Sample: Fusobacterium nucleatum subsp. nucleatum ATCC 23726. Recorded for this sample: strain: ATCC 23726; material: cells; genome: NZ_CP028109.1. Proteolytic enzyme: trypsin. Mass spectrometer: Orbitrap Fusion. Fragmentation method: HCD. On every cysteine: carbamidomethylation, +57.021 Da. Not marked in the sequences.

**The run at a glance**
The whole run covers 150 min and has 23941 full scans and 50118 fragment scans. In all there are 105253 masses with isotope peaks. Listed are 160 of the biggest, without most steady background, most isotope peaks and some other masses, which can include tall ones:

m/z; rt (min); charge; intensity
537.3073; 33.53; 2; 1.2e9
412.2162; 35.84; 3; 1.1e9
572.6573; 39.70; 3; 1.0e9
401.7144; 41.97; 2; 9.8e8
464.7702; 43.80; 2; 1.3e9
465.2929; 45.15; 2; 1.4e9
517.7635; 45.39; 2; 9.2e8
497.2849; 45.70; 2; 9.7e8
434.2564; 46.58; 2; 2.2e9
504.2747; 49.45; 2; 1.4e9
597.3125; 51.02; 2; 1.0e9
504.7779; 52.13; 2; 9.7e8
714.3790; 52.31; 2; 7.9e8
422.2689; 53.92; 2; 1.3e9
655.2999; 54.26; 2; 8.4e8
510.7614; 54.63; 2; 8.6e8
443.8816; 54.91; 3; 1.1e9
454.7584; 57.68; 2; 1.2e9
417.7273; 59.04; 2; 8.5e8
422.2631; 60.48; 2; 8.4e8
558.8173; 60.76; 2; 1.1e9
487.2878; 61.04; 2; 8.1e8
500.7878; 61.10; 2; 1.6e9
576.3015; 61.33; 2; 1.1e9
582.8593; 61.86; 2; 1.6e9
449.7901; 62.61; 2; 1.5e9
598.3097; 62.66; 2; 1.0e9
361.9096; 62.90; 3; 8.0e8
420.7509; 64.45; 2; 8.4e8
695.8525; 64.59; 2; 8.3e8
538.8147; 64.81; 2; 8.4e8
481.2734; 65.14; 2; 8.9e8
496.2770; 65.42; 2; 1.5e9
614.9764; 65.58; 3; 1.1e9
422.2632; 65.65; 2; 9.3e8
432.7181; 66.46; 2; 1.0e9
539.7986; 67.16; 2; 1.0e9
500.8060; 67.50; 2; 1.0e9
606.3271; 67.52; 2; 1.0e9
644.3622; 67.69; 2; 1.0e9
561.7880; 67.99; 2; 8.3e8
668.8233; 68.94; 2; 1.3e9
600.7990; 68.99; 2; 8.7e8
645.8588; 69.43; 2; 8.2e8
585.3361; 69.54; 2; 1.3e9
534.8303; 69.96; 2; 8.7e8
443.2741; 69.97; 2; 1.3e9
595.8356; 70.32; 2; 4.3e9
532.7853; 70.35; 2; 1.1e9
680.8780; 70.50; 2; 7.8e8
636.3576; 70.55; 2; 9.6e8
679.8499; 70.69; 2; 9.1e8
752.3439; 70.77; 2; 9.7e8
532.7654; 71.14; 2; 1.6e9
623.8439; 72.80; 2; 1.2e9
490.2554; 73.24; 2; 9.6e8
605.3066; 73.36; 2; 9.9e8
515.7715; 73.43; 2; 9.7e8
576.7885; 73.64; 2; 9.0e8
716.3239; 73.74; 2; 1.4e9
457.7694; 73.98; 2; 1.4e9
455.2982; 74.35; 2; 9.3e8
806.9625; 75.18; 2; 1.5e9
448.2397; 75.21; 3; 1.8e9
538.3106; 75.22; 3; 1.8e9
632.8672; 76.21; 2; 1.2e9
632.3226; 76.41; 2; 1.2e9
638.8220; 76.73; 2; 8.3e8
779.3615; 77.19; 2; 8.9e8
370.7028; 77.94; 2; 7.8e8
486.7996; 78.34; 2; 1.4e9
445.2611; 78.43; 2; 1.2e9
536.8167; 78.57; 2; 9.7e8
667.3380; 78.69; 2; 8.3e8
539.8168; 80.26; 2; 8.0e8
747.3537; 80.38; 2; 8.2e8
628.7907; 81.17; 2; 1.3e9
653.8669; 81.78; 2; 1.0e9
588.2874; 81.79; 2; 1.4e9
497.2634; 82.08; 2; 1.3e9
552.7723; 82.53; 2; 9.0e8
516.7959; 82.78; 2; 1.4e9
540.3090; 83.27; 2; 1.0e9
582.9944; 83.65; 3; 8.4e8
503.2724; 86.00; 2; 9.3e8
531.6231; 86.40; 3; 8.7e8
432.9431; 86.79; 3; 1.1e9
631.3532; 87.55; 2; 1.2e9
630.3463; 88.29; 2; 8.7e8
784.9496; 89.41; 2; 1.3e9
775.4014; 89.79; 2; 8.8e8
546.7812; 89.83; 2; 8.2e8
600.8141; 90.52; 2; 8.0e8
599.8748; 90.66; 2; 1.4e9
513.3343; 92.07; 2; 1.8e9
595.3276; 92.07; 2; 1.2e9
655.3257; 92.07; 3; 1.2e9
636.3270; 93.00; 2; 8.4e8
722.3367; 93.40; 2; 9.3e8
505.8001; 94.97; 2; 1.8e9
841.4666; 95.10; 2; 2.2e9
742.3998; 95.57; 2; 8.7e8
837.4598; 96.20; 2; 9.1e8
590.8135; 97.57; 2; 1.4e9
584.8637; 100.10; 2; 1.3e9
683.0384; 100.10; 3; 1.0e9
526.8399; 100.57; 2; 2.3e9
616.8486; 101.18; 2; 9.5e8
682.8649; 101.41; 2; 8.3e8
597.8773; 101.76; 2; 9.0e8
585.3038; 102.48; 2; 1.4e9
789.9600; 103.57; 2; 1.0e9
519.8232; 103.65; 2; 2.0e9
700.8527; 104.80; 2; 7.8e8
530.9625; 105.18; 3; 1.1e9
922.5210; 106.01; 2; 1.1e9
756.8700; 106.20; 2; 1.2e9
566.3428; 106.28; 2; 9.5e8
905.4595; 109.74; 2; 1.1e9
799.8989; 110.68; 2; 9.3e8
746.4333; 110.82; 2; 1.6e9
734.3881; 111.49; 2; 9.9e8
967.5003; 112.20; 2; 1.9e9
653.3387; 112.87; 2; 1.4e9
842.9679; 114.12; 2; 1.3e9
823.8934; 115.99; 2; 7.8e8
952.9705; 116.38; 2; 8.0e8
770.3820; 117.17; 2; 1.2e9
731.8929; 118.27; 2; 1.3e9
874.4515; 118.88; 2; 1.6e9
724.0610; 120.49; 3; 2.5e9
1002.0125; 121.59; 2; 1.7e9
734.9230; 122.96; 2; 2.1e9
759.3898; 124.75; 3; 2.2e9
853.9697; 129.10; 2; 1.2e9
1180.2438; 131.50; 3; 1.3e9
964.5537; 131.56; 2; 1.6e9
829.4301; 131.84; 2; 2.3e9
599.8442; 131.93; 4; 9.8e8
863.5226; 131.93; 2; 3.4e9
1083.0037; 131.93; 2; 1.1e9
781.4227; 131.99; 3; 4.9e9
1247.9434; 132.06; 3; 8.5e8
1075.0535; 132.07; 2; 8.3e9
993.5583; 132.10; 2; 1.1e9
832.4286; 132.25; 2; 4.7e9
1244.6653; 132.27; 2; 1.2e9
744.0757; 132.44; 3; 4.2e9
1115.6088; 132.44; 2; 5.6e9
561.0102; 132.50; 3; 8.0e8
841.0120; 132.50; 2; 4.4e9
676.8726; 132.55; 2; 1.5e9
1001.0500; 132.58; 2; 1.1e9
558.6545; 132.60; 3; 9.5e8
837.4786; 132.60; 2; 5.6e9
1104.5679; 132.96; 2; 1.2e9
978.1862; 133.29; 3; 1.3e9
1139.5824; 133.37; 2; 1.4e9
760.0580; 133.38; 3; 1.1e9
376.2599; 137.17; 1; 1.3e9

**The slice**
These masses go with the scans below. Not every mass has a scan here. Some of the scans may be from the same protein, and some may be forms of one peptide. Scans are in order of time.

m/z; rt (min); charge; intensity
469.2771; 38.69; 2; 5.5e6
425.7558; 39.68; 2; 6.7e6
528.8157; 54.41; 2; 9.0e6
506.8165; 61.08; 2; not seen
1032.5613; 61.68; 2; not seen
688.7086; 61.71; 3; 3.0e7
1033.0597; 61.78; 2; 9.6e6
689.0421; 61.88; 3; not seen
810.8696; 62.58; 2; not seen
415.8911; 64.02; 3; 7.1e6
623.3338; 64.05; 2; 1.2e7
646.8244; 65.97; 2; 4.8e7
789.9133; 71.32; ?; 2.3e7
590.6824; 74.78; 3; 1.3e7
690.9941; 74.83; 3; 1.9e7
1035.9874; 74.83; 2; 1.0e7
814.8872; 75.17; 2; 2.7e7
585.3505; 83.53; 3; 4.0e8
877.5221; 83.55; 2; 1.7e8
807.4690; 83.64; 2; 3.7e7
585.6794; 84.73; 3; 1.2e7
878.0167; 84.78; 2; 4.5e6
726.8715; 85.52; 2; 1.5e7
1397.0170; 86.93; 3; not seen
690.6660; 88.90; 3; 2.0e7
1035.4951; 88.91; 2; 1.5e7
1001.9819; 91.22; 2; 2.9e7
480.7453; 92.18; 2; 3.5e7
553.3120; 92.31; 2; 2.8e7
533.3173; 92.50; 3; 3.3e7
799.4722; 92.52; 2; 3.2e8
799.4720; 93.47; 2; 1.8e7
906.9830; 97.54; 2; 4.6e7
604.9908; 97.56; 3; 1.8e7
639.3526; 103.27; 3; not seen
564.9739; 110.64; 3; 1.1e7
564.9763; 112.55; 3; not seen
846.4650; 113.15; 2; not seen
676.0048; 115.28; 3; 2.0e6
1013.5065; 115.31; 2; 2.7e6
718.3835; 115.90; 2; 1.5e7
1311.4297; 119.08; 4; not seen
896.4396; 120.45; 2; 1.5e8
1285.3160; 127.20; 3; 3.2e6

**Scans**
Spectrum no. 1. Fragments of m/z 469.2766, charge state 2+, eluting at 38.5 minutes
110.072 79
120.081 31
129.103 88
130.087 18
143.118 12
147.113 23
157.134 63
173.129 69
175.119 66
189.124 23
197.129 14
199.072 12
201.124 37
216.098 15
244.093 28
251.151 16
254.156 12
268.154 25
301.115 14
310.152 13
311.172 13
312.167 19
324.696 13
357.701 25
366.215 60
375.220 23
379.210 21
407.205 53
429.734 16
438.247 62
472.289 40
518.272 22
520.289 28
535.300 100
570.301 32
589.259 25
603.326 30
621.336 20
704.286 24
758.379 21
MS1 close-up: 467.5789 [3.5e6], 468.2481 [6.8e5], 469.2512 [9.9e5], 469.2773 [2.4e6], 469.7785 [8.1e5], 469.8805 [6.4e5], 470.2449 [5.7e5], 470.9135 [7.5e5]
Fragment annotation:
110.072,Imm-H
189.124,y2
268.154,b5^2
310.152,int TAH
324.696,b6^2
366.215,b7-H2O^2
375.220,b7^2
407.205,int PTAH
518.272,b5-NH3
520.289,int PTAHI
535.300,b5
621.336,int PTAHIT
Best candidate: KPTAHITVA (0.25); something else (0.75)
Source protein: Large ribosomal subunit protein uL22 (rplV, Q8RIG0), if the peptide is right

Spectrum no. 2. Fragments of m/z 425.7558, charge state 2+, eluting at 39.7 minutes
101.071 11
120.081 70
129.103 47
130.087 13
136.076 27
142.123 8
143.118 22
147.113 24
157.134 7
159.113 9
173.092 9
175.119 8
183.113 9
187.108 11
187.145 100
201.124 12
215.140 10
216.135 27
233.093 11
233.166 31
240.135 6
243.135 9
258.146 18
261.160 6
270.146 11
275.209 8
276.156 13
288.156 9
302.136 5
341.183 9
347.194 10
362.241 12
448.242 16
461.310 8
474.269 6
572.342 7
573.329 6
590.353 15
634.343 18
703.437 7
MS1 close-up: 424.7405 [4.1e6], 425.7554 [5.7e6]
Fragment annotation:
120.081,Imm-F
129.103,y1-H2O
130.087,y1-NH3
147.113,y1
233.166,a2
261.160,b2
275.209,y2
362.241,y3
461.310,y4
572.342,y5-H2O
573.329,y5-NH3
590.353,y5
703.437,y6
Best candidate: FLEVSKK (0.99)
Source protein: Uncharacterized protein (HMPREF0397_0705, D5RBX0)

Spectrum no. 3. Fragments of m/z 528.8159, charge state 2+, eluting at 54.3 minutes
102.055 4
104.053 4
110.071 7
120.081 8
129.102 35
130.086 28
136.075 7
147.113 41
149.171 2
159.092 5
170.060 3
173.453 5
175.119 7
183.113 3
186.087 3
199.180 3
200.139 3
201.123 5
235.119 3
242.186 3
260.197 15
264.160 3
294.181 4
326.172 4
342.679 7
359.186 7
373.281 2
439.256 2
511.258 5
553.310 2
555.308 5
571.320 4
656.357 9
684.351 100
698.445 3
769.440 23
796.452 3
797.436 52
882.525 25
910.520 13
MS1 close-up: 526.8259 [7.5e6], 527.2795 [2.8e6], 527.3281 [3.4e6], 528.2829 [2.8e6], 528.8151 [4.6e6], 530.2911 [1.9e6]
Fragment annotation:
102.055,Imm-E
104.053,Imm-M
129.102,y1-H2O
130.086,y1-NH3
147.113,y1
242.186,y2-H2O
260.197,y2
326.172,int PVE
342.679,b6^2
359.186,b3
373.281,y3
439.256,int PVEI
555.308,b5
656.357,a6
684.351,b6
698.445,y6
769.440,a7
797.436,b7
882.525,a8
910.520,b8
Best candidate: MARPVEIIK (0.50); MARPVEILK (0.50)
Mass alone cannot separate the I and L versions.
Source protein: TRAP transporter, DctM subunit (HMPREF0397_0436, D5RB51)

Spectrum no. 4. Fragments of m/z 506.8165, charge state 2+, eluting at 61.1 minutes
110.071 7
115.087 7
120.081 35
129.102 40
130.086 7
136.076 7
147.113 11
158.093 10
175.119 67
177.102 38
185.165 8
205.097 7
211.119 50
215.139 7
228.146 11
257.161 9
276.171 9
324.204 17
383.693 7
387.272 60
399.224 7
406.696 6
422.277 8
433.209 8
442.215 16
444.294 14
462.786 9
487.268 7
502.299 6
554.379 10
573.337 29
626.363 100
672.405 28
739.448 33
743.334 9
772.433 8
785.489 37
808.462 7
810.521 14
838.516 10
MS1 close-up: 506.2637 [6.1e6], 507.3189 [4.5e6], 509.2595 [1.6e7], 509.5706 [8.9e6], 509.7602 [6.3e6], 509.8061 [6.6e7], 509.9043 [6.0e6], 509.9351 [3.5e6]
Fragment annotation:
158.093,y1-NH3
175.119,y1
211.119,b2-NH3
228.146,b2
257.161,y2-NH3
324.204,b3-NH3
387.272,y3
399.224,int LVAD
462.786,y8-NH3^2
502.299,y4
573.337,y5
626.363,b6
672.405,y6
739.448,b7
785.489,y7
810.521,a8
838.516,b8
Best candidate: ARLVADLVR (0.99)
Source protein: Large ribosomal subunit protein uL22 (rplV, Q8RIG0)

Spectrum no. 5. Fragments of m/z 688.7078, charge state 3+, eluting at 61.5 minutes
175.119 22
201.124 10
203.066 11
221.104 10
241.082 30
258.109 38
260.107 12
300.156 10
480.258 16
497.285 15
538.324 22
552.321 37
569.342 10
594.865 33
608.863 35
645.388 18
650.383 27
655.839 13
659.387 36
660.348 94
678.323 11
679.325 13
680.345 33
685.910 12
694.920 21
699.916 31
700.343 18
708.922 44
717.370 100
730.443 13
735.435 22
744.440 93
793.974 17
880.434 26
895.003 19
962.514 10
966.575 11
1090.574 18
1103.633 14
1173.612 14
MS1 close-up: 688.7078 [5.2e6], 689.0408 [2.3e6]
Fragment annotation:
201.124,int TV
203.066,int SD
258.109,y2-H2O
300.156,b3
552.321,b10^2
569.342,b5
608.863,b11^2
650.383,b12-H2O^2
659.387,b12^2
699.916,b13-H2O^2
708.922,b13^2
735.435,b14-H2O^2
744.440,b14^2
793.974,b15^2
895.003,b17^2
966.575,b9
1103.633,b10
Best candidate: ADIIRKPTAHITVAVSDEQ (0.99)
Source protein: Large ribosomal subunit protein uL22 (rplV, Q8RIG0)

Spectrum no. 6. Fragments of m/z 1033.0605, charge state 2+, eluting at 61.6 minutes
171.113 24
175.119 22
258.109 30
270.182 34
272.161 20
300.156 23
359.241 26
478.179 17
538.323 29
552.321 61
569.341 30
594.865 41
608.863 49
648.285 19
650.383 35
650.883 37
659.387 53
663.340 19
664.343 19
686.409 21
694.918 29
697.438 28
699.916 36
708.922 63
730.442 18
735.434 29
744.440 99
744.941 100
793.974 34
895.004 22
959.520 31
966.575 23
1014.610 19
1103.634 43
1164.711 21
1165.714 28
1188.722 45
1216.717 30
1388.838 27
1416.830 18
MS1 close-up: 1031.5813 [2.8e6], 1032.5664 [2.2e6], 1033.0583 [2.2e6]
Fragment annotation:
171.113,int VA
258.109,y2-H2O
270.182,int VAV
272.161,a3
300.156,b3
478.179,y4
552.321,b10^2
569.341,b5
608.863,b11^2
648.285,y6
650.383,b12-H2O^2
650.883,b12-H2O^2 13C
659.387,b12^2
697.438,b6
699.916,b13-H2O^2
708.922,b13^2
735.434,b14-H2O^2
744.440,b14^2
744.941,b14^2 13C
793.974,b15^2
895.004,b17^2
959.520,b18^2
966.575,b9
1103.634,b10
1188.722,a11
1216.717,b11
1388.838,a13
1416.830,b13
Best candidate: ADIIRKPTAHITVAVSDEQ as its M+1 isotope (0.99)
Source protein: Large ribosomal subunit protein uL22 (rplV, Q8RIG0)

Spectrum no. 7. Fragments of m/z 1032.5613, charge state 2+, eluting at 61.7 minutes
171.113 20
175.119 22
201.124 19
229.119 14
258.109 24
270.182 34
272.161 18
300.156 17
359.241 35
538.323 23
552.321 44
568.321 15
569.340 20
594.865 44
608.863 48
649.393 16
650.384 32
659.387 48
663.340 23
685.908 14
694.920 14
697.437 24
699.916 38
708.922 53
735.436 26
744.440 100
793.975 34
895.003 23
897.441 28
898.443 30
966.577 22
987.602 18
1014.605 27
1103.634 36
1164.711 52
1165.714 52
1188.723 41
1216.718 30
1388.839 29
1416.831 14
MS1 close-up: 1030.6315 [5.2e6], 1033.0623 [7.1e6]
The same neutral mass as scan 5, at another charge and at about the same time. The peaks in common include that scan's b10, b10^2, b11^2, b12^2, b13^2, b14^2, b15^2 and b17^2.
Fragment annotation:
171.113,int VA
201.124,int TV
229.119,int DI
258.109,y2-H2O
270.182,int VAV
272.161,a3
300.156,b3
552.321,b10^2
569.340,b5
608.863,b11^2
650.384,b12-H2O^2
659.387,b12^2
697.437,b6
699.916,b13-H2O^2
708.922,b13^2
735.436,b14-H2O^2
744.440,b14^2
793.975,b15^2
895.003,b17^2
966.577,b9
1103.634,b10
1188.723,a11
1216.718,b11
1388.839,a13
1416.831,b13
Best candidate: ADIIRKPTAHITVAVSDEQ (0.99)
Source protein: Large ribosomal subunit protein uL22 (rplV, Q8RIG0)

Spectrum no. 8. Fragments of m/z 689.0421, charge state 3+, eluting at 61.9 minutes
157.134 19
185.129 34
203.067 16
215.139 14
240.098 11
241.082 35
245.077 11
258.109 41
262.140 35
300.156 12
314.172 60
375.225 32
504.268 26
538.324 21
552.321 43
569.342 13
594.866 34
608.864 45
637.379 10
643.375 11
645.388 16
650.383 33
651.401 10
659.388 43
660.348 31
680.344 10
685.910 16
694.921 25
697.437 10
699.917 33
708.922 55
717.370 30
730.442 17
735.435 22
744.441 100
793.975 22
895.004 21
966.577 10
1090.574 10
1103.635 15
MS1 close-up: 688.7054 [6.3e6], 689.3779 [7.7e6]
Fragment annotation:
203.067,int SD
215.139,int IT
245.077,int DE
258.109,y2-H2O
300.156,b3
552.321,b10^2
569.342,b5
608.864,b11^2
650.383,b12-H2O^2
659.388,b12^2
697.437,b6
699.917,b13-H2O^2
708.922,b13^2
735.435,b14-H2O^2
744.441,b14^2
793.975,b15^2
895.004,b17^2
966.577,b9
1103.635,b10
Best candidate: ADIIRKPTAHITVAVSDEQ as its M+1 isotope (0.99)
Source protein: Large ribosomal subunit protein uL22 (rplV, Q8RIG0)

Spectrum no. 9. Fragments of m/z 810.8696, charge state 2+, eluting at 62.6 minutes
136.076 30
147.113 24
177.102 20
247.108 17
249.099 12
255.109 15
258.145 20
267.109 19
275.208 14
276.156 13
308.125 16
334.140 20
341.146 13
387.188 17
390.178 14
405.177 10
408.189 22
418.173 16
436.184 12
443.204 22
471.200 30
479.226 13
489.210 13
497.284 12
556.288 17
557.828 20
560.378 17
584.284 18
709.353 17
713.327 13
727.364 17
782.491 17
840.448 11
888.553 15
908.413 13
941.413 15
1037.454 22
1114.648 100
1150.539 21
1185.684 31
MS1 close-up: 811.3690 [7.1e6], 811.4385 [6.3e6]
Fragment annotation:
147.113,y1
177.102,a2
258.145,y2-H2O
276.156,y2
334.140,b3
387.188,y3-H2O
390.178,int NFQ
405.177,int FQE
443.204,a4
471.200,b4
556.288,a5
584.284,b5
713.327,b6
908.413,y7
941.413,b8
1037.454,y8
1150.539,y9
Best candidate: GFEHLENNFQEEK (0.99)
Source protein: Uncharacterized protein (HMPREF0397_0705, D5RBX0)

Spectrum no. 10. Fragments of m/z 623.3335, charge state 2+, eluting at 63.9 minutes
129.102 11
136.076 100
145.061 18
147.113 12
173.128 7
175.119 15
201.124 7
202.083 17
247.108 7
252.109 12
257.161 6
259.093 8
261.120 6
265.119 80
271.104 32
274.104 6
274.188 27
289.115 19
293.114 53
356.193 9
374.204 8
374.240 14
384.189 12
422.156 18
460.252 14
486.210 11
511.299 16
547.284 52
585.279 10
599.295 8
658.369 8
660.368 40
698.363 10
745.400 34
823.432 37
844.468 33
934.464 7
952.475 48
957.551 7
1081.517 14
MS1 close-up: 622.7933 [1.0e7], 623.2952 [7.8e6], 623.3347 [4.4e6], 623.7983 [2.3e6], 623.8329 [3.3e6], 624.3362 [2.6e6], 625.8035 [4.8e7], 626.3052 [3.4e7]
Fragment annotation:
129.102,y1-H2O
145.061,b2
147.113,y1
202.083,b3
261.120,a4
271.104,b4-H2O
289.115,b4
374.240,y3
384.189,b5-H2O
486.210,int SFHN
511.299,y4
658.369,y5
745.400,y6
844.468,y7
957.551,y8
Best candidate: SGGSIVSFHNLK (0.99)
Source protein: Uncharacterized protein (HMPREF0397_0705, D5RBX0)

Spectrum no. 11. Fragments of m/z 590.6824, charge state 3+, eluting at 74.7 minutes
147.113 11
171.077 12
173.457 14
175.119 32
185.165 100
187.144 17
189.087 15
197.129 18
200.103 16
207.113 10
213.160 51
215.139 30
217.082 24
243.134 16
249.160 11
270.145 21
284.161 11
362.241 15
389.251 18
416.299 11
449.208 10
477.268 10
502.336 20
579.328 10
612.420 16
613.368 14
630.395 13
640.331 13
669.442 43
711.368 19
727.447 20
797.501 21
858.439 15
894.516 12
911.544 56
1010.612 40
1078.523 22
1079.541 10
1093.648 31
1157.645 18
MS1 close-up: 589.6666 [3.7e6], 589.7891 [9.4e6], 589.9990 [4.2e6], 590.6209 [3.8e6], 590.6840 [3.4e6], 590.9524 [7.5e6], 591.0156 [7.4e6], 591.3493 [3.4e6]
Fragment annotation:
171.077,int ST-H2O
175.119,y1
185.165,a2
187.144,int TI-CO
189.087,int ST
197.129,int PV
213.160,b2
215.139,int TI
416.299,y3
449.208,int STIM(ox)
579.328,y10^2
612.420,y5
669.442,y6
797.501,y7
894.516,y8-NH3
911.544,y8
1010.612,y9
1093.648,y10-CH4SO
1157.645,y10
Best candidate: LVVSTIM(ox)VNQGPVLKR (0.99)
Source protein: Large ribosomal subunit protein uL22 (rplV, Q8RIG0)
Probable second peptide in the scan: TDLYAQGYFAYDSKK (3+), giving y1 147.113, b2 217.082, y3 362.241, y4 477.268, y5 640.331, y6 711.368, y7 858.439, y9 1078.523

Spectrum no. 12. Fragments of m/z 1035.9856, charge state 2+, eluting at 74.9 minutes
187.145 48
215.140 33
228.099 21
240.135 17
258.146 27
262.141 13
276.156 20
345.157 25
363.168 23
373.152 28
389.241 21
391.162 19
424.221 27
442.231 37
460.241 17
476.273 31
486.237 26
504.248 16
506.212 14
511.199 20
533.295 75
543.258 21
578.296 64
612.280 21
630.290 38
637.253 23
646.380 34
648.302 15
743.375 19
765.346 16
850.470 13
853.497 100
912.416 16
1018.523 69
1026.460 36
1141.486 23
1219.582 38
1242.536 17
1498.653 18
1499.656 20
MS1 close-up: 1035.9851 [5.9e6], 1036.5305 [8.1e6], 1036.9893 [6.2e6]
Fragment annotation:
187.145,a2
215.140,b2
262.141,y2
442.231,b5-H2O
460.241,b5
506.212,y4
637.253,y5
765.346,y6
912.416,y7
1026.460,y8
1141.486,y9
1242.536,y10
1498.653,y13
1499.656,y13 13C
Best candidate: TLSSAIANATN(deam)NFKMDEDK (0.95)
Source protein: Large ribosomal subunit protein uL22 (rplV, Q8RIG0)

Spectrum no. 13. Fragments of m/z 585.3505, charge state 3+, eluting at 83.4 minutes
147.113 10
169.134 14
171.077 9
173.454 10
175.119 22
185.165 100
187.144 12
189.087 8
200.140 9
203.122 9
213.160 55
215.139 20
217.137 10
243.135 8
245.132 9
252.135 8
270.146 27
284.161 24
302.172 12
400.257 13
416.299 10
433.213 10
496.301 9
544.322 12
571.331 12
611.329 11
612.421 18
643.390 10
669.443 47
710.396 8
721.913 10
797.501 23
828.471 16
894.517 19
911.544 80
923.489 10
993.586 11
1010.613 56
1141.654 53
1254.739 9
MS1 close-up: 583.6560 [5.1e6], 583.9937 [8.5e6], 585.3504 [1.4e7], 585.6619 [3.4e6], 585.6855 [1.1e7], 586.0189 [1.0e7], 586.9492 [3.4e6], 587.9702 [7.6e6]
Against scan 11, this peptide measures about 16.00 Da lighter. Recurring here: that scan's b2, y1, y3, y5, y6, y7, y8 and y9. Moved by the same mass, divided by the ion's charge: that scan's y10 to 1141.654, y10^2 to 571.331.
Fragment annotation:
171.077,int ST-H2O
175.119,y1
185.165,a2
187.144,int TI-CO
189.087,int ST
200.140,y3-NH3^2
213.160,b2
215.139,int TI
217.137,int IM-CO
245.132,int IM
284.161,int STI-H2O
302.172,int STI
416.299,y3
433.213,int STIM
571.331,y10^2
612.421,y5
669.443,y6
721.913,y13^2
797.501,y7
894.517,y8-NH3
911.544,y8
993.586,y9-NH3
1010.613,y9
1141.654,y10
1254.739,y11
Best candidate: LVVSTIMVNQGPVLKR (0.99)
Source protein: Large ribosomal subunit protein uL22 (rplV, Q8RIG0)

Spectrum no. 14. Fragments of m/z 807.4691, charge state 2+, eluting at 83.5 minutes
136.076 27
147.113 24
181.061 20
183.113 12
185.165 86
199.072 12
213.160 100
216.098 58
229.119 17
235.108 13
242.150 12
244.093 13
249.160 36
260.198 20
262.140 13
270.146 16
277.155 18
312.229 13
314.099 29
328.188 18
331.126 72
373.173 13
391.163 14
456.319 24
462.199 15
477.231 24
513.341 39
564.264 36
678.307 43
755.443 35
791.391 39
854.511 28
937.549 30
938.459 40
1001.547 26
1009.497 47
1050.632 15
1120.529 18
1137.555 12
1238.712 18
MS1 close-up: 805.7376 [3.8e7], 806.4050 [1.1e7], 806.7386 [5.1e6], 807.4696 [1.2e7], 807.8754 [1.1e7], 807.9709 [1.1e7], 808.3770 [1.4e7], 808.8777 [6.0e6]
Compared with scan 11, the neutral mass is about 156.10 Da lighter. Shared peaks include scan 11's b2. Moved by the same mass: that scan's y3 to 260.198 (y2 here), y5 to 456.319 (y4 here), y6 to 513.341 (y5 here), y8 to 755.443 (y7 here), y9 to 854.511 (y8 here).
Fragment annotation:
147.113,y1
185.165,a2
213.160,b2
260.198,y2
312.229,b3
456.319,y4
513.341,y5
755.443,y7
854.511,y8
937.549,y9-CH4SO
1001.547,y9
1050.632,y10-CH4SO
1238.712,y12-CH4SO
Best candidate: LVVSTIM(ox)VNQGPVLK (0.99)
Source protein: Large ribosomal subunit protein uL22 (rplV, Q8RIG0)
Probable second peptide in the scan: SQDFQAFLNSSQDK (2+), giving b2 216.098, y2 262.140, b3 331.126, y4 477.231, y5 564.264, y6 678.307, y7 791.391, y8 938.459, y9 1009.497, y10 1137.555

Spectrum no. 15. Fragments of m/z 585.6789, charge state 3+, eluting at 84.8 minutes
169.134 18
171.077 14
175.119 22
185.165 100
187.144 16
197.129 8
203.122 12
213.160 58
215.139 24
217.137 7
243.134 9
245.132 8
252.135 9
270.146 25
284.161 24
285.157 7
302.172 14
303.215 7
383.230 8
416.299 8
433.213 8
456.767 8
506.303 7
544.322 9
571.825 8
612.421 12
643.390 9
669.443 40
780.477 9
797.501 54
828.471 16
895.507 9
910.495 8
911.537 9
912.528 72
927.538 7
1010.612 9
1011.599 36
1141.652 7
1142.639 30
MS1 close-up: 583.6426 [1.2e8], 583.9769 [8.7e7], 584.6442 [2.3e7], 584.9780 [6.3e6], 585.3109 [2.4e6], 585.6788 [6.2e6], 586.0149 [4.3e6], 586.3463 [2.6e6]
Compared with scan 13, this peptide measures about 0.99 Da heavier. Shared peaks include that scan's b2, y1, y3, y5, y6 and y7. Moved by the same mass, divided by the ion's charge: scan 13's y8 to 912.528, y9 to 1011.599, y10 to 1142.639, y10^2 to 571.825.
Fragment annotation:
169.134,int PV-CO
175.119,y1
185.165,a2
187.144,int TI-CO
197.129,int PV
213.160,b2
215.139,int TI
217.137,int IM-CO
245.132,int IM
284.161,int STI-H2O
302.172,int STI
303.215,y2
416.299,y3
433.213,int STIM
456.767,y8^2
506.303,y9^2
571.825,y10^2
612.421,y5
669.443,y6
780.477,y7-NH3
797.501,y7
895.507,y8-NH3
912.528,y8
1011.599,y9
1142.639,y10
Best candidate: LVVSTIMVN(deam)QGPVLKR (0.99)
Source protein: Large ribosomal subunit protein uL22 (rplV, Q8RIG0)

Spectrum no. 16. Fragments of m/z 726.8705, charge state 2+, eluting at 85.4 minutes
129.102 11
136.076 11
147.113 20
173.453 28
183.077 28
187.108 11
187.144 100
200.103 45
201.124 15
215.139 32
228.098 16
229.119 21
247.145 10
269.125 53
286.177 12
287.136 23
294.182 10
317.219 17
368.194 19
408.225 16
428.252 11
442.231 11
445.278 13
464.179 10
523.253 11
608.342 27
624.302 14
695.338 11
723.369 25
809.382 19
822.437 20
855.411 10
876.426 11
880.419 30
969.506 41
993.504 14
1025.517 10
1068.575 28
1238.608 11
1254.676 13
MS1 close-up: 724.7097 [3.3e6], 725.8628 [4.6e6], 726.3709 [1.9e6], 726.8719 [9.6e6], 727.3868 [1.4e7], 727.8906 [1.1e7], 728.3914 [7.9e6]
Relative to scan 12, the neutral mass is about 618.23 Da lighter. Recurring here: scan 12's b2. Shifted by that mass: scan 12's y6 to 147.113 (y1 here), y7 to 294.182 (y2 here), y8 to 408.225 (y3 here), y9 to 523.253 (y4 here), y10 to 624.302 (y5 here).
Fragment annotation:
129.102,y1-H2O
147.113,y1
187.144,a2
215.139,b2
269.125,int NAT-H2O
287.136,int NAT
294.182,y2
408.225,y3
442.231,b5-H2O
523.253,y4
624.302,y5
695.338,y6
809.382,y7
880.419,y8
993.504,y9
1238.608,y12
Best candidate: TLSSAIANATN(deam)NFK (0.95)
Source protein: Large ribosomal subunit protein uL22 (rplV, Q8RIG0)

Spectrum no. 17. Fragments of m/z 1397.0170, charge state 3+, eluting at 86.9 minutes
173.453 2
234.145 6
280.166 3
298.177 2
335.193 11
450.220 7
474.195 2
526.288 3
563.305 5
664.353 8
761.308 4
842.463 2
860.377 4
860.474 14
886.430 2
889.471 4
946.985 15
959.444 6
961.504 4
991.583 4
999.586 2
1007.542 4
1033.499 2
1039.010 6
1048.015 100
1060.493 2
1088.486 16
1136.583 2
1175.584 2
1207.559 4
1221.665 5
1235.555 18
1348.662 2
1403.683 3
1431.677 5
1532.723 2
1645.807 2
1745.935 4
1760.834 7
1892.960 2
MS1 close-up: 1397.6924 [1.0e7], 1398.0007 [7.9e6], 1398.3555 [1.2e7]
Fragment annotation: none made
Best candidate: unknown

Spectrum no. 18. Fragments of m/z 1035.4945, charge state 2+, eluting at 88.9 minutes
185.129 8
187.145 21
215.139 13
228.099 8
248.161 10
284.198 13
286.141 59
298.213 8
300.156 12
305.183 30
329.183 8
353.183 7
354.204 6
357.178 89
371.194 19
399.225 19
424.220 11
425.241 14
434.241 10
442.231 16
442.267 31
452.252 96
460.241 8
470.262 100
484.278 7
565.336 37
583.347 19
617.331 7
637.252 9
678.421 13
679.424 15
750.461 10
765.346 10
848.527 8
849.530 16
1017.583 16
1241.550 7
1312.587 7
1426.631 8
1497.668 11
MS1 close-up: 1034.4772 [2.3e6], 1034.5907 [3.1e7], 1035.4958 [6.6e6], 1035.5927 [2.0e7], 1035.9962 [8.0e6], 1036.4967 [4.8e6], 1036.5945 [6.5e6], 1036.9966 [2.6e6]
Compared with scan 12, the neutral mass is about 0.98 Da lighter. Shared peaks include that scan's b2, b5, y5 and y6. Moved by the same mass: scan 12's y10 to 1241.550, y13 to 1497.668.
Fragment annotation:
187.145,a2
215.139,b2
371.194,b4-H2O
442.231,b5-H2O
460.241,b5
637.252,y5
765.346,y6
1241.550,y10
1312.587,y11
1426.631,y12
1497.668,y13
Best candidate: TLSSAIANATNNFKMDEDK (0.90)
Source protein: Large ribosomal subunit protein uL22 (rplV, Q8RIG0)

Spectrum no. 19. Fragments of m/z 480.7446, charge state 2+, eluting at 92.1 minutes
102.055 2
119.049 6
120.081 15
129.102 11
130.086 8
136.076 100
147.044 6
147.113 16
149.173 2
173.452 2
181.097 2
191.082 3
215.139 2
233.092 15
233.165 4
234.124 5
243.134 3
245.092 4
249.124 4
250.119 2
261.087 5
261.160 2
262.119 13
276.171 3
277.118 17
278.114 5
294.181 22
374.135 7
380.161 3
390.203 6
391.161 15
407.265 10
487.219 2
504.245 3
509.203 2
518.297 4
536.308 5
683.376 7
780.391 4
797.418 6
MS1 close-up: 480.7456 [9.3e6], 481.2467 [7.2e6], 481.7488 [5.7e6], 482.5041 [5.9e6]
Fragment annotation:
102.055,Imm-E
120.081,Imm-F
129.102,y1-H2O
130.086,y1-NH3
136.076,Imm-Y
147.113,y1
215.139,int EL-CO
233.165,int LF-CO
234.124,int NF-CO
243.134,int EL
249.124,int FE-CO
250.119,a2
261.087,b2-NH3
261.160,int LF
262.119,int NF
276.171,y2-H2O
277.118,int FE
278.114,b2
294.181,y2
390.203,int FEL
391.161,int NFE
407.265,y3
504.245,int NFEL
518.297,y4-H2O
536.308,y4
683.376,y5
780.391,y6-NH3
797.418,y6
Best candidate: YNFELFK (0.99)
Source protein: Uncharacterized protein (HMPREF0397_0705, D5RBX0)

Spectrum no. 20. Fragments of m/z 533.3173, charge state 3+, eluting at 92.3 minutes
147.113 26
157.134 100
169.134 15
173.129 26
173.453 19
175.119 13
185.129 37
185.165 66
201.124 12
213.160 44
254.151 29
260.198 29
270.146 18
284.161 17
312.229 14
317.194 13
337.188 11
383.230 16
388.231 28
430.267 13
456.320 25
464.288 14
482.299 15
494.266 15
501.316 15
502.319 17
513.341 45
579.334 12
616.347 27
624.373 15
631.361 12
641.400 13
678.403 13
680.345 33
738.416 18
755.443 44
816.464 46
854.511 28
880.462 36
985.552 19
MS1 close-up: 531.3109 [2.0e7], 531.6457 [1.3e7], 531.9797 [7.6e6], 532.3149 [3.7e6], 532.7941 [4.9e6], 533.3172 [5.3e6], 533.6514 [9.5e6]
Against scan 14, this peptide measures about 15.99 Da lighter. Shared peaks include scan 14's b2, b3, y1, y2, y4, y5, y7 and y8. Moved by the same mass: scan 14's y9 to 985.552.
Fragment annotation:
147.113,y1
185.165,a2
213.160,b2
254.151,int GPV
260.198,y2
312.229,b3
456.320,y4
482.299,b5-H2O
513.341,y5
624.373,y6-NH3
641.400,y6
738.416,y7-NH3
755.443,y7
854.511,y8
985.552,y9
Best candidate: LVVSTIMVNQGPVLK (0.99)
Source protein: Large ribosomal subunit protein uL22 (rplV, Q8RIG0)

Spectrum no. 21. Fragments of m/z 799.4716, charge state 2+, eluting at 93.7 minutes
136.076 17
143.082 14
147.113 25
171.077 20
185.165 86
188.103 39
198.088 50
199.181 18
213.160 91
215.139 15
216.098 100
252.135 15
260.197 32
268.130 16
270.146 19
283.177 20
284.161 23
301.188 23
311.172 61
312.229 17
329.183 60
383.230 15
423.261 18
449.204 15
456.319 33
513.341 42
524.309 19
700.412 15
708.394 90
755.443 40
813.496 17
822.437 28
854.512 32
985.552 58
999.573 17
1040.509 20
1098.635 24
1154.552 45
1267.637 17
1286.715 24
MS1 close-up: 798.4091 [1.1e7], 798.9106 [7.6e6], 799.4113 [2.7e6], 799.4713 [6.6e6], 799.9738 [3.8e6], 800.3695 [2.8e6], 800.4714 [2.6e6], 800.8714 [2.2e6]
The same neutral mass as scan 20, in a different charge state. The peaks in common include scan 20's b3, y1, y2, y4, y5, y7, y8 and y9.
Fragment annotation:
147.113,y1
185.165,a2
213.160,b2
260.197,y2
312.229,b3
456.319,y4
513.341,y5
755.443,y7
854.512,y8
985.552,y9
1098.635,y10
1286.715,y12
Best candidate: LVVSTIMVNQGPVLK (0.99)
Source protein: Large ribosomal subunit protein uL22 (rplV, Q8RIG0)
Probable second peptide in the scan: NTLINSMNPSTYLK (2+), giving b2 216.098, b3 329.183, y3 423.261, y4 524.309, y6 708.394, y7 822.437, y9 1040.509, y10 1154.552, y11 1267.637

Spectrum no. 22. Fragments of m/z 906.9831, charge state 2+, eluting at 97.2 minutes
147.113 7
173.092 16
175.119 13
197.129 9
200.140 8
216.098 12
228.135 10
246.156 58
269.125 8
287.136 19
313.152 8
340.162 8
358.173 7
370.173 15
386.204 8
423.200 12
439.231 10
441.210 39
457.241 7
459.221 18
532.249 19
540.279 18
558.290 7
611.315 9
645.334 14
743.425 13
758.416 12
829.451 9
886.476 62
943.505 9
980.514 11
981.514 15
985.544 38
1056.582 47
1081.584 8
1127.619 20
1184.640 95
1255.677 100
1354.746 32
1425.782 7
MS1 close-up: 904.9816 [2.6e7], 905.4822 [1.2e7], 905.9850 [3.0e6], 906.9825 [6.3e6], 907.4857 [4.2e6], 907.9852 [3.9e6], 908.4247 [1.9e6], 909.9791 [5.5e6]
Fragment annotation:
173.092,b2
175.119,y1
216.098,int TGG
228.135,int GAV
246.156,y2
287.136,int ATGG
313.152,b4-H2O
370.173,b5-H2O
441.210,b6-H2O
459.221,b6
532.249,y5
540.279,b7-H2O
558.290,b7
611.315,b8-H2O
645.334,y6
758.416,y7
829.451,y8
886.476,y9
985.544,y10
1056.582,y11
1127.619,y12
1184.640,y13
1255.677,y14
1354.746,y15
1425.782,y16
Best candidate: TATGGAVAGAAVGALLGNDAR (0.99)
Source protein: YMGG-like Gly-zipper domain-containing protein (HMPREF0397_0433, D5RB48)

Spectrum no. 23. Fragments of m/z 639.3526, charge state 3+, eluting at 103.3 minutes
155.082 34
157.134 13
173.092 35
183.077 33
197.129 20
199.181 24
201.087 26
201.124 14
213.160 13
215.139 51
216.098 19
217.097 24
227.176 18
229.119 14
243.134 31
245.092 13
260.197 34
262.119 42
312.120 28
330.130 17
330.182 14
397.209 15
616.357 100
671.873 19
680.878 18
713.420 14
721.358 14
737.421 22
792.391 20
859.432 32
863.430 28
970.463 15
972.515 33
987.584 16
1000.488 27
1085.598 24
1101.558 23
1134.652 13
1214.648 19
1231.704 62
Fragment annotation:
173.092,a2
183.077,b2-H2O
199.181,int IL-CO
201.087,b2
201.124,int SL
215.139,int EI-CO
227.176,int IL
243.134,int EI
260.197,y2
312.120,b3-H2O
330.130,b3
616.357,y10^2
671.873,y11-H2O^2
680.878,y11^2
737.421,y12^2
987.584,y8
1134.652,y9
1231.704,y10
Best candidate: EAEILEPFSLREEIIK (0.99)
Source protein: Uncharacterized protein (HMPREF0397_0142, D5RAA7)
Probable second peptide in the scan: FNIDILTVHAAGGSEMLK (3+), giving b2 262.119, y7 721.358, y8 792.391, y9 863.430, y10 1000.488

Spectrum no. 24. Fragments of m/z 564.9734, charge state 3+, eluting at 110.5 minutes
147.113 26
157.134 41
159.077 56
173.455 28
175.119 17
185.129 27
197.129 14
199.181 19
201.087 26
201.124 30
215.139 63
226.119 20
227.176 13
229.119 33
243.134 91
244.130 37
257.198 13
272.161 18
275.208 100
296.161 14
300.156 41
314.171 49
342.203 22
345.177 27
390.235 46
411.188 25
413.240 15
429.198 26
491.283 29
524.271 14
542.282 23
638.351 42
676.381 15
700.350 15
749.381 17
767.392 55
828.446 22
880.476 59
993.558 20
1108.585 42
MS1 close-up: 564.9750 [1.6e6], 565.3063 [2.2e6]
Fragment annotation:
147.113,y1
157.134,int AL-CO
159.077,b2
185.129,int AL
199.181,int IL-CO
201.087,int EA
201.124,int LD-CO
215.139,int LE-CO
227.176,int IL
229.119,int LD
243.134,int LE
244.130,int N(deam)K
257.198,y2-H2O
272.161,b3
275.208,y2
296.161,int ALE-H2O
300.156,int ALD
314.171,int ALE
342.203,int LDI
345.177,int TN(deam)K
390.235,y3
413.240,int ALDI
429.198,int EALD
491.283,y4
638.351,y5
700.350,b7
749.381,y6-H2O
767.392,y6
880.476,y7
993.558,y8
1108.585,y9
Best candidate: SALEALDILEFTN(deam)KK (0.98)
Source protein: Large ribosomal subunit protein uL22 (rplV, Q8RIG0)

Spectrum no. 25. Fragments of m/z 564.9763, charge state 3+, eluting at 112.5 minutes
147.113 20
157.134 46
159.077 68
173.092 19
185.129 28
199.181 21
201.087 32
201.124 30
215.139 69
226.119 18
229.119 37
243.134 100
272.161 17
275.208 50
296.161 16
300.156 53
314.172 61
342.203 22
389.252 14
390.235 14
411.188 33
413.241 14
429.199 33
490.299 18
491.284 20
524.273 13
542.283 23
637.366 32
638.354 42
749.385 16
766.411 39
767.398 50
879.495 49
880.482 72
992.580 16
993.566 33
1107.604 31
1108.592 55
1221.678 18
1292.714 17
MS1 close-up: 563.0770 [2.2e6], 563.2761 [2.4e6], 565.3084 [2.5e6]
Same precursor as scan 24, but 2 min later. Recurring here: scan 24's y2, y3, y4, y5, y6, y7, y8 and y9.
Fragment annotation:
147.113,y1
159.077,b2
272.161,b3
275.208,y2
296.161,int ALE-H2O
300.156,int ALD
314.172,int ALE
342.203,int LDI
390.235,y3
413.241,int ALDI
429.199,int EALD
491.284,y4
638.354,y5
749.385,y6-H2O
767.398,y6
880.482,y7
993.566,y8
1108.592,y9
1221.678,y10
1292.714,y11
Best candidate: SALEALDILEFTN(deam)KK (0.95)
Source protein: Large ribosomal subunit protein uL22 (rplV, Q8RIG0)

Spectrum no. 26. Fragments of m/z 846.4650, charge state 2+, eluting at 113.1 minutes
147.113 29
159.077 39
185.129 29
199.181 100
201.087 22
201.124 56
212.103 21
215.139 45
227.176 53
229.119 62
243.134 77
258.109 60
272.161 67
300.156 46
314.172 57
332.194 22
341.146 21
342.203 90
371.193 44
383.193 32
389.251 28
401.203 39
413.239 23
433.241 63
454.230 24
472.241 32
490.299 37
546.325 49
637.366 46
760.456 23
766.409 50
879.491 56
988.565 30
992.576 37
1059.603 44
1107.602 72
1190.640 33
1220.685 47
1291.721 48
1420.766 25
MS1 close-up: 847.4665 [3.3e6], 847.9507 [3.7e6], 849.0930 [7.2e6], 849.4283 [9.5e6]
Relative to scan 24, the neutral mass is about 0.98 Da lighter. The peaks in common include scan 24's b2, b3 and y1. Moved by the same mass: scan 24's y3 to 389.251, y4 to 490.299, y5 to 637.366, y6 to 766.409, y7 to 879.491.
Fragment annotation:
147.113,y1
159.077,b2
272.161,b3
300.156,int ALD
314.172,int ALE
342.203,int LDI
383.193,b4-H2O
389.251,y3
401.203,b4
413.239,int ALDI
454.230,b5-H2O
472.241,b5
490.299,y4
637.366,y5
766.409,y6
879.491,y7
992.576,y8
1107.602,y9
1220.685,y10
1291.721,y11
1420.766,y12
Best candidate: SALEALDILEFTNKK (0.99)
Source protein: Large ribosomal subunit protein uL22 (rplV, Q8RIG0)

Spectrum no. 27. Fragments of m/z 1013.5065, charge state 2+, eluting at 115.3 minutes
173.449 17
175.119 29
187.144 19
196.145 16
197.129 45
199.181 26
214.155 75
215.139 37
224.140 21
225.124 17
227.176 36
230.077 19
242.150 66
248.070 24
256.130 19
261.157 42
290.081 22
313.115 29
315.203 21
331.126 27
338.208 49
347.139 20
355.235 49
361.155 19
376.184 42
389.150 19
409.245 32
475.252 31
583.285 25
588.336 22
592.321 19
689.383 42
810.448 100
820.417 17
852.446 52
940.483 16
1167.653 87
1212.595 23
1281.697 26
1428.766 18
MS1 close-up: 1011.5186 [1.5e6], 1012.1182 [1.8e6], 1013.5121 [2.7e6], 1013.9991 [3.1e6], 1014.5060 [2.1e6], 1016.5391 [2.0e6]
Fragment annotation:
187.144,int TL-CO
197.129,int TL-H2O
199.181,int LL-CO
214.155,a2
215.139,int TL
224.140,b2-H2O
225.124,b2-NH3
227.176,int LL
230.077,int DN
242.150,b2
248.070,int CS
261.157,y2
290.081,int CE
338.208,b3-NH3
347.139,int VCS
355.235,b3
361.155,int CSI
376.184,y3
389.150,int CEV
409.245,b4-NH3
475.252,y4
588.336,y5
689.383,y6
852.446,y7
1212.595,y10
Best candidate: QLLACEVCSIYTLVDNK (0.99)
Source protein: Uncharacterized protein (HMPREF0397_0705, D5RBX0)

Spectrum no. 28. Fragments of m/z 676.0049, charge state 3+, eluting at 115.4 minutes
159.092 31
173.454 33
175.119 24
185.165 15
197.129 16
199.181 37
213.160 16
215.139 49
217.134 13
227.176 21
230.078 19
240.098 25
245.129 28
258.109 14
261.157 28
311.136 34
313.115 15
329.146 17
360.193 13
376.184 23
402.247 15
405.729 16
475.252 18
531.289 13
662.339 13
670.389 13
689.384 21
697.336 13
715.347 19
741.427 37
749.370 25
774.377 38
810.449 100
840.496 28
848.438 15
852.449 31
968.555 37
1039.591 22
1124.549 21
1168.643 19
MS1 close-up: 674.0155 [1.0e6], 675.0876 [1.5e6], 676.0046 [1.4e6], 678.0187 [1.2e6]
The same neutral mass as scan 27, at another charge and at about the same time. Recurring here: that scan's y2, y3, y4, y6 and y7.
Fragment annotation:
261.157,y2
376.184,y3
475.252,y4
689.384,y6
697.336,b6-H2O
715.347,b6
852.449,y7
Best candidate: QLLACEVCSIYTLVDNK (0.90)
Source protein: Uncharacterized protein (HMPREF0397_0705, D5RBX0)

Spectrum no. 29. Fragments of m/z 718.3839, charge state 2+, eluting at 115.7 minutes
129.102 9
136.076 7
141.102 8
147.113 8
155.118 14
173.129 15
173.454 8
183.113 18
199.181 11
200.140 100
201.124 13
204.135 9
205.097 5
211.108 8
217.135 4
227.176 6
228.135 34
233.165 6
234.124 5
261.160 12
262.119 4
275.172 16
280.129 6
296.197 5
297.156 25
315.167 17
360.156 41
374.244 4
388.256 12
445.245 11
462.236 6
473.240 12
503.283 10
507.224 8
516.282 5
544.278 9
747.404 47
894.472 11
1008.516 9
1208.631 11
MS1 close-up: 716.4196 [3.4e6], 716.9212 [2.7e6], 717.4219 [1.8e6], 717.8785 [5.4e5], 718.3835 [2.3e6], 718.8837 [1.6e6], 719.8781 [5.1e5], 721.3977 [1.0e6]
Fragment annotation:
129.102,y1-H2O
147.113,y1
173.129,int IS-CO
183.113,int IS-H2O
200.140,a2
201.124,int IS
204.135,y2
211.108,b2-NH3
228.135,b2
234.124,int NF-CO
262.119,int NF
275.172,y3
297.156,b3-H2O
315.167,b3
360.156,int PFD
388.256,y4
462.236,int SLNF
473.240,int PFDI
503.283,y5
507.224,int FPFD
544.278,int PFDIA
747.404,y7
894.472,y8
1008.516,y9
1208.631,y11
Best candidate: NISLNFPFDIAGK (0.99)
Source protein: Uncharacterized protein (HMPREF0397_0705, D5RBX0)

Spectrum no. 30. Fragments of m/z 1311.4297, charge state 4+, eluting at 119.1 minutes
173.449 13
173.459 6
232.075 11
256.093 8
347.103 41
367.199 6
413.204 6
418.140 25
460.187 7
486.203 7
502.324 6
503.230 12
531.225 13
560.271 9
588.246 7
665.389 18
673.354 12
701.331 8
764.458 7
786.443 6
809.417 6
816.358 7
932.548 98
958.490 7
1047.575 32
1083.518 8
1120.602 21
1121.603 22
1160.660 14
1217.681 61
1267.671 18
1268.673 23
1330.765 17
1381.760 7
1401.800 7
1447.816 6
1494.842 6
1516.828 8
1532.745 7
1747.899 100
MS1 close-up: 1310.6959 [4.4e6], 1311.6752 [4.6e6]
Fragment annotation: none made
Best candidate: unidentified

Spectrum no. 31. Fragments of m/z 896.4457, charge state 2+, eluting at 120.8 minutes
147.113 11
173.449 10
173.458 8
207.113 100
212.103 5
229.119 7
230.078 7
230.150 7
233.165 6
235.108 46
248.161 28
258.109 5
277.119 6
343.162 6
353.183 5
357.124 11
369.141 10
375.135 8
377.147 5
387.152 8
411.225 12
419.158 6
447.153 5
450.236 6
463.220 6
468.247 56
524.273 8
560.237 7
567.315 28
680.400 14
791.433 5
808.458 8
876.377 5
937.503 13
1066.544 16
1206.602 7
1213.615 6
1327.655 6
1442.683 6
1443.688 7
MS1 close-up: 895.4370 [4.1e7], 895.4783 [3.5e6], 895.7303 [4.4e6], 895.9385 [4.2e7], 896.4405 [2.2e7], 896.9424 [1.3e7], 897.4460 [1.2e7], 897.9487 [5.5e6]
Fragment annotation: none made
Best candidate: unidentified

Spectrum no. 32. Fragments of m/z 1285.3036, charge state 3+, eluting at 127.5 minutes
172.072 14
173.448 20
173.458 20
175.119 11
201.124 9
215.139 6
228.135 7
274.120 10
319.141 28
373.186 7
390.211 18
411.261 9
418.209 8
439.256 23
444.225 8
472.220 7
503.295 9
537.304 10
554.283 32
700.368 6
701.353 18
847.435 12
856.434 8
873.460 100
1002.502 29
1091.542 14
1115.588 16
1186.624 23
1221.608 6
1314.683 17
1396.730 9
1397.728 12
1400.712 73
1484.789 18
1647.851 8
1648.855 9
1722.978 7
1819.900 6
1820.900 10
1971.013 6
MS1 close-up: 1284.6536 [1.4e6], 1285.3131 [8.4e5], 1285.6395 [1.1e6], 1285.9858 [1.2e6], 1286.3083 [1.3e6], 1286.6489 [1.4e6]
Fragment annotation: none made
Best candidate: unassigned

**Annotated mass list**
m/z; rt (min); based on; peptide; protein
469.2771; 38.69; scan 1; KPTAHITVA (only a guess); rplV, if the peptide is right
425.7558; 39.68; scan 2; FLEVSKK; Uncharacterized protein (D5RBX0)
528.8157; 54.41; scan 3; MARPVEIIK (I or L uncertain); TRAP transporter, DctM subunit (D5RB51)
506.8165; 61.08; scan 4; ARLVADLVR; rplV
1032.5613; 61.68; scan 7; ADIIRKPTAHITVAVSDEQ; rplV
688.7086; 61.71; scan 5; ADIIRKPTAHITVAVSDEQ; rplV
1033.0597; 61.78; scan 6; ADIIRKPTAHITVAVSDEQ as its M+1 isotope; rplV
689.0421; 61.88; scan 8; ADIIRKPTAHITVAVSDEQ as its M+1 isotope; rplV
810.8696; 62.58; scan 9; GFEHLENNFQEEK; Uncharacterized protein (D5RBX0)
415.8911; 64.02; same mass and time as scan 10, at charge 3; SGGSIVSFHNLK; Uncharacterized protein (D5RBX0)
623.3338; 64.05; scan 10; SGGSIVSFHNLK; Uncharacterized protein (D5RBX0)
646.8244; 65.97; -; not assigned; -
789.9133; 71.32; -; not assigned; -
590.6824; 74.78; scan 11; LVVSTIM(ox)VNQGPVLKR; rplV
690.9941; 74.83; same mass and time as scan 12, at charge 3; TLSSAIANATN(deam)NFKMDEDK; rplV
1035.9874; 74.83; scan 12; TLSSAIANATN(deam)NFKMDEDK; rplV
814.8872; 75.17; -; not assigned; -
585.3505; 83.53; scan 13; LVVSTIMVNQGPVLKR; rplV
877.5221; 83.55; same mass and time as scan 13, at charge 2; LVVSTIMVNQGPVLKR; rplV
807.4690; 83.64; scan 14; LVVSTIM(ox)VNQGPVLK; rplV
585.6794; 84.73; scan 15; LVVSTIMVN(deam)QGPVLKR; rplV
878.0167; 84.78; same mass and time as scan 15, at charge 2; LVVSTIMVN(deam)QGPVLKR; rplV
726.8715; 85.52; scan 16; TLSSAIANATN(deam)NFK; rplV
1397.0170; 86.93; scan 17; not assigned; -
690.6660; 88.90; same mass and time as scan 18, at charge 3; TLSSAIANATNNFKMDEDK; rplV
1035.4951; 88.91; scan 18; TLSSAIANATNNFKMDEDK; rplV
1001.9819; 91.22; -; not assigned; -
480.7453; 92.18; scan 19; YNFELFK; Uncharacterized protein (D5RBX0)
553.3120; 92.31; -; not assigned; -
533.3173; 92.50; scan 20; LVVSTIMVNQGPVLK; rplV
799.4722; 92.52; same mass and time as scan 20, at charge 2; LVVSTIMVNQGPVLK; rplV
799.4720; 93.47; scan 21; LVVSTIMVNQGPVLK; rplV
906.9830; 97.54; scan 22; TATGGAVAGAAVGALLGNDAR; YMGG-like Gly-zipper domain-containing protein (D5RB48)
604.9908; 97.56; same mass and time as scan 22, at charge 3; TATGGAVAGAAVGALLGNDAR; YMGG-like Gly-zipper domain-containing protein (D5RB48)
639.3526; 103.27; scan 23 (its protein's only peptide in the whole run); EAEILEPFSLREEIIK; Uncharacterized protein (D5RAA7) (rests on one peptide)
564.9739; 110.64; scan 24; SALEALDILEFTN(deam)KK; rplV
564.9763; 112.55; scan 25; SALEALDILEFTN(deam)KK; rplV
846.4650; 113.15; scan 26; SALEALDILEFTNKK; rplV
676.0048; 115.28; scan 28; QLLACEVCSIYTLVDNK; Uncharacterized protein (D5RBX0)
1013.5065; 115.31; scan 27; QLLACEVCSIYTLVDNK; Uncharacterized protein (D5RBX0)
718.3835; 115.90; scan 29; NISLNFPFDIAGK; Uncharacterized protein (D5RBX0)
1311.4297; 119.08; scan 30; not assigned; -
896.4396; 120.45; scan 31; not assigned; -
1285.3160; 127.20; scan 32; not assigned; -

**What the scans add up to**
- Scans 2, 9, 10, 19, 27, 28 and 29: 6 peptides of Uncharacterized protein (HMPREF0397_0705, D5RBX0). These scans cover residues 118-130, 150-161, 182-198, 224-243 and 274-280 of its 295 residues.
- Scans 4, 5, 6, 7, 8, 11, 12, 13, 14, 15, 16, 18, 20, 21, 24, 25 and 26: 7 peptides of Large ribosomal subunit protein uL22 (rplV, Q8RIG0). These scans cover residues 17-25, 28-42, 50-84 and 93-111 of its 111 residues. Scan 1 may belong here too.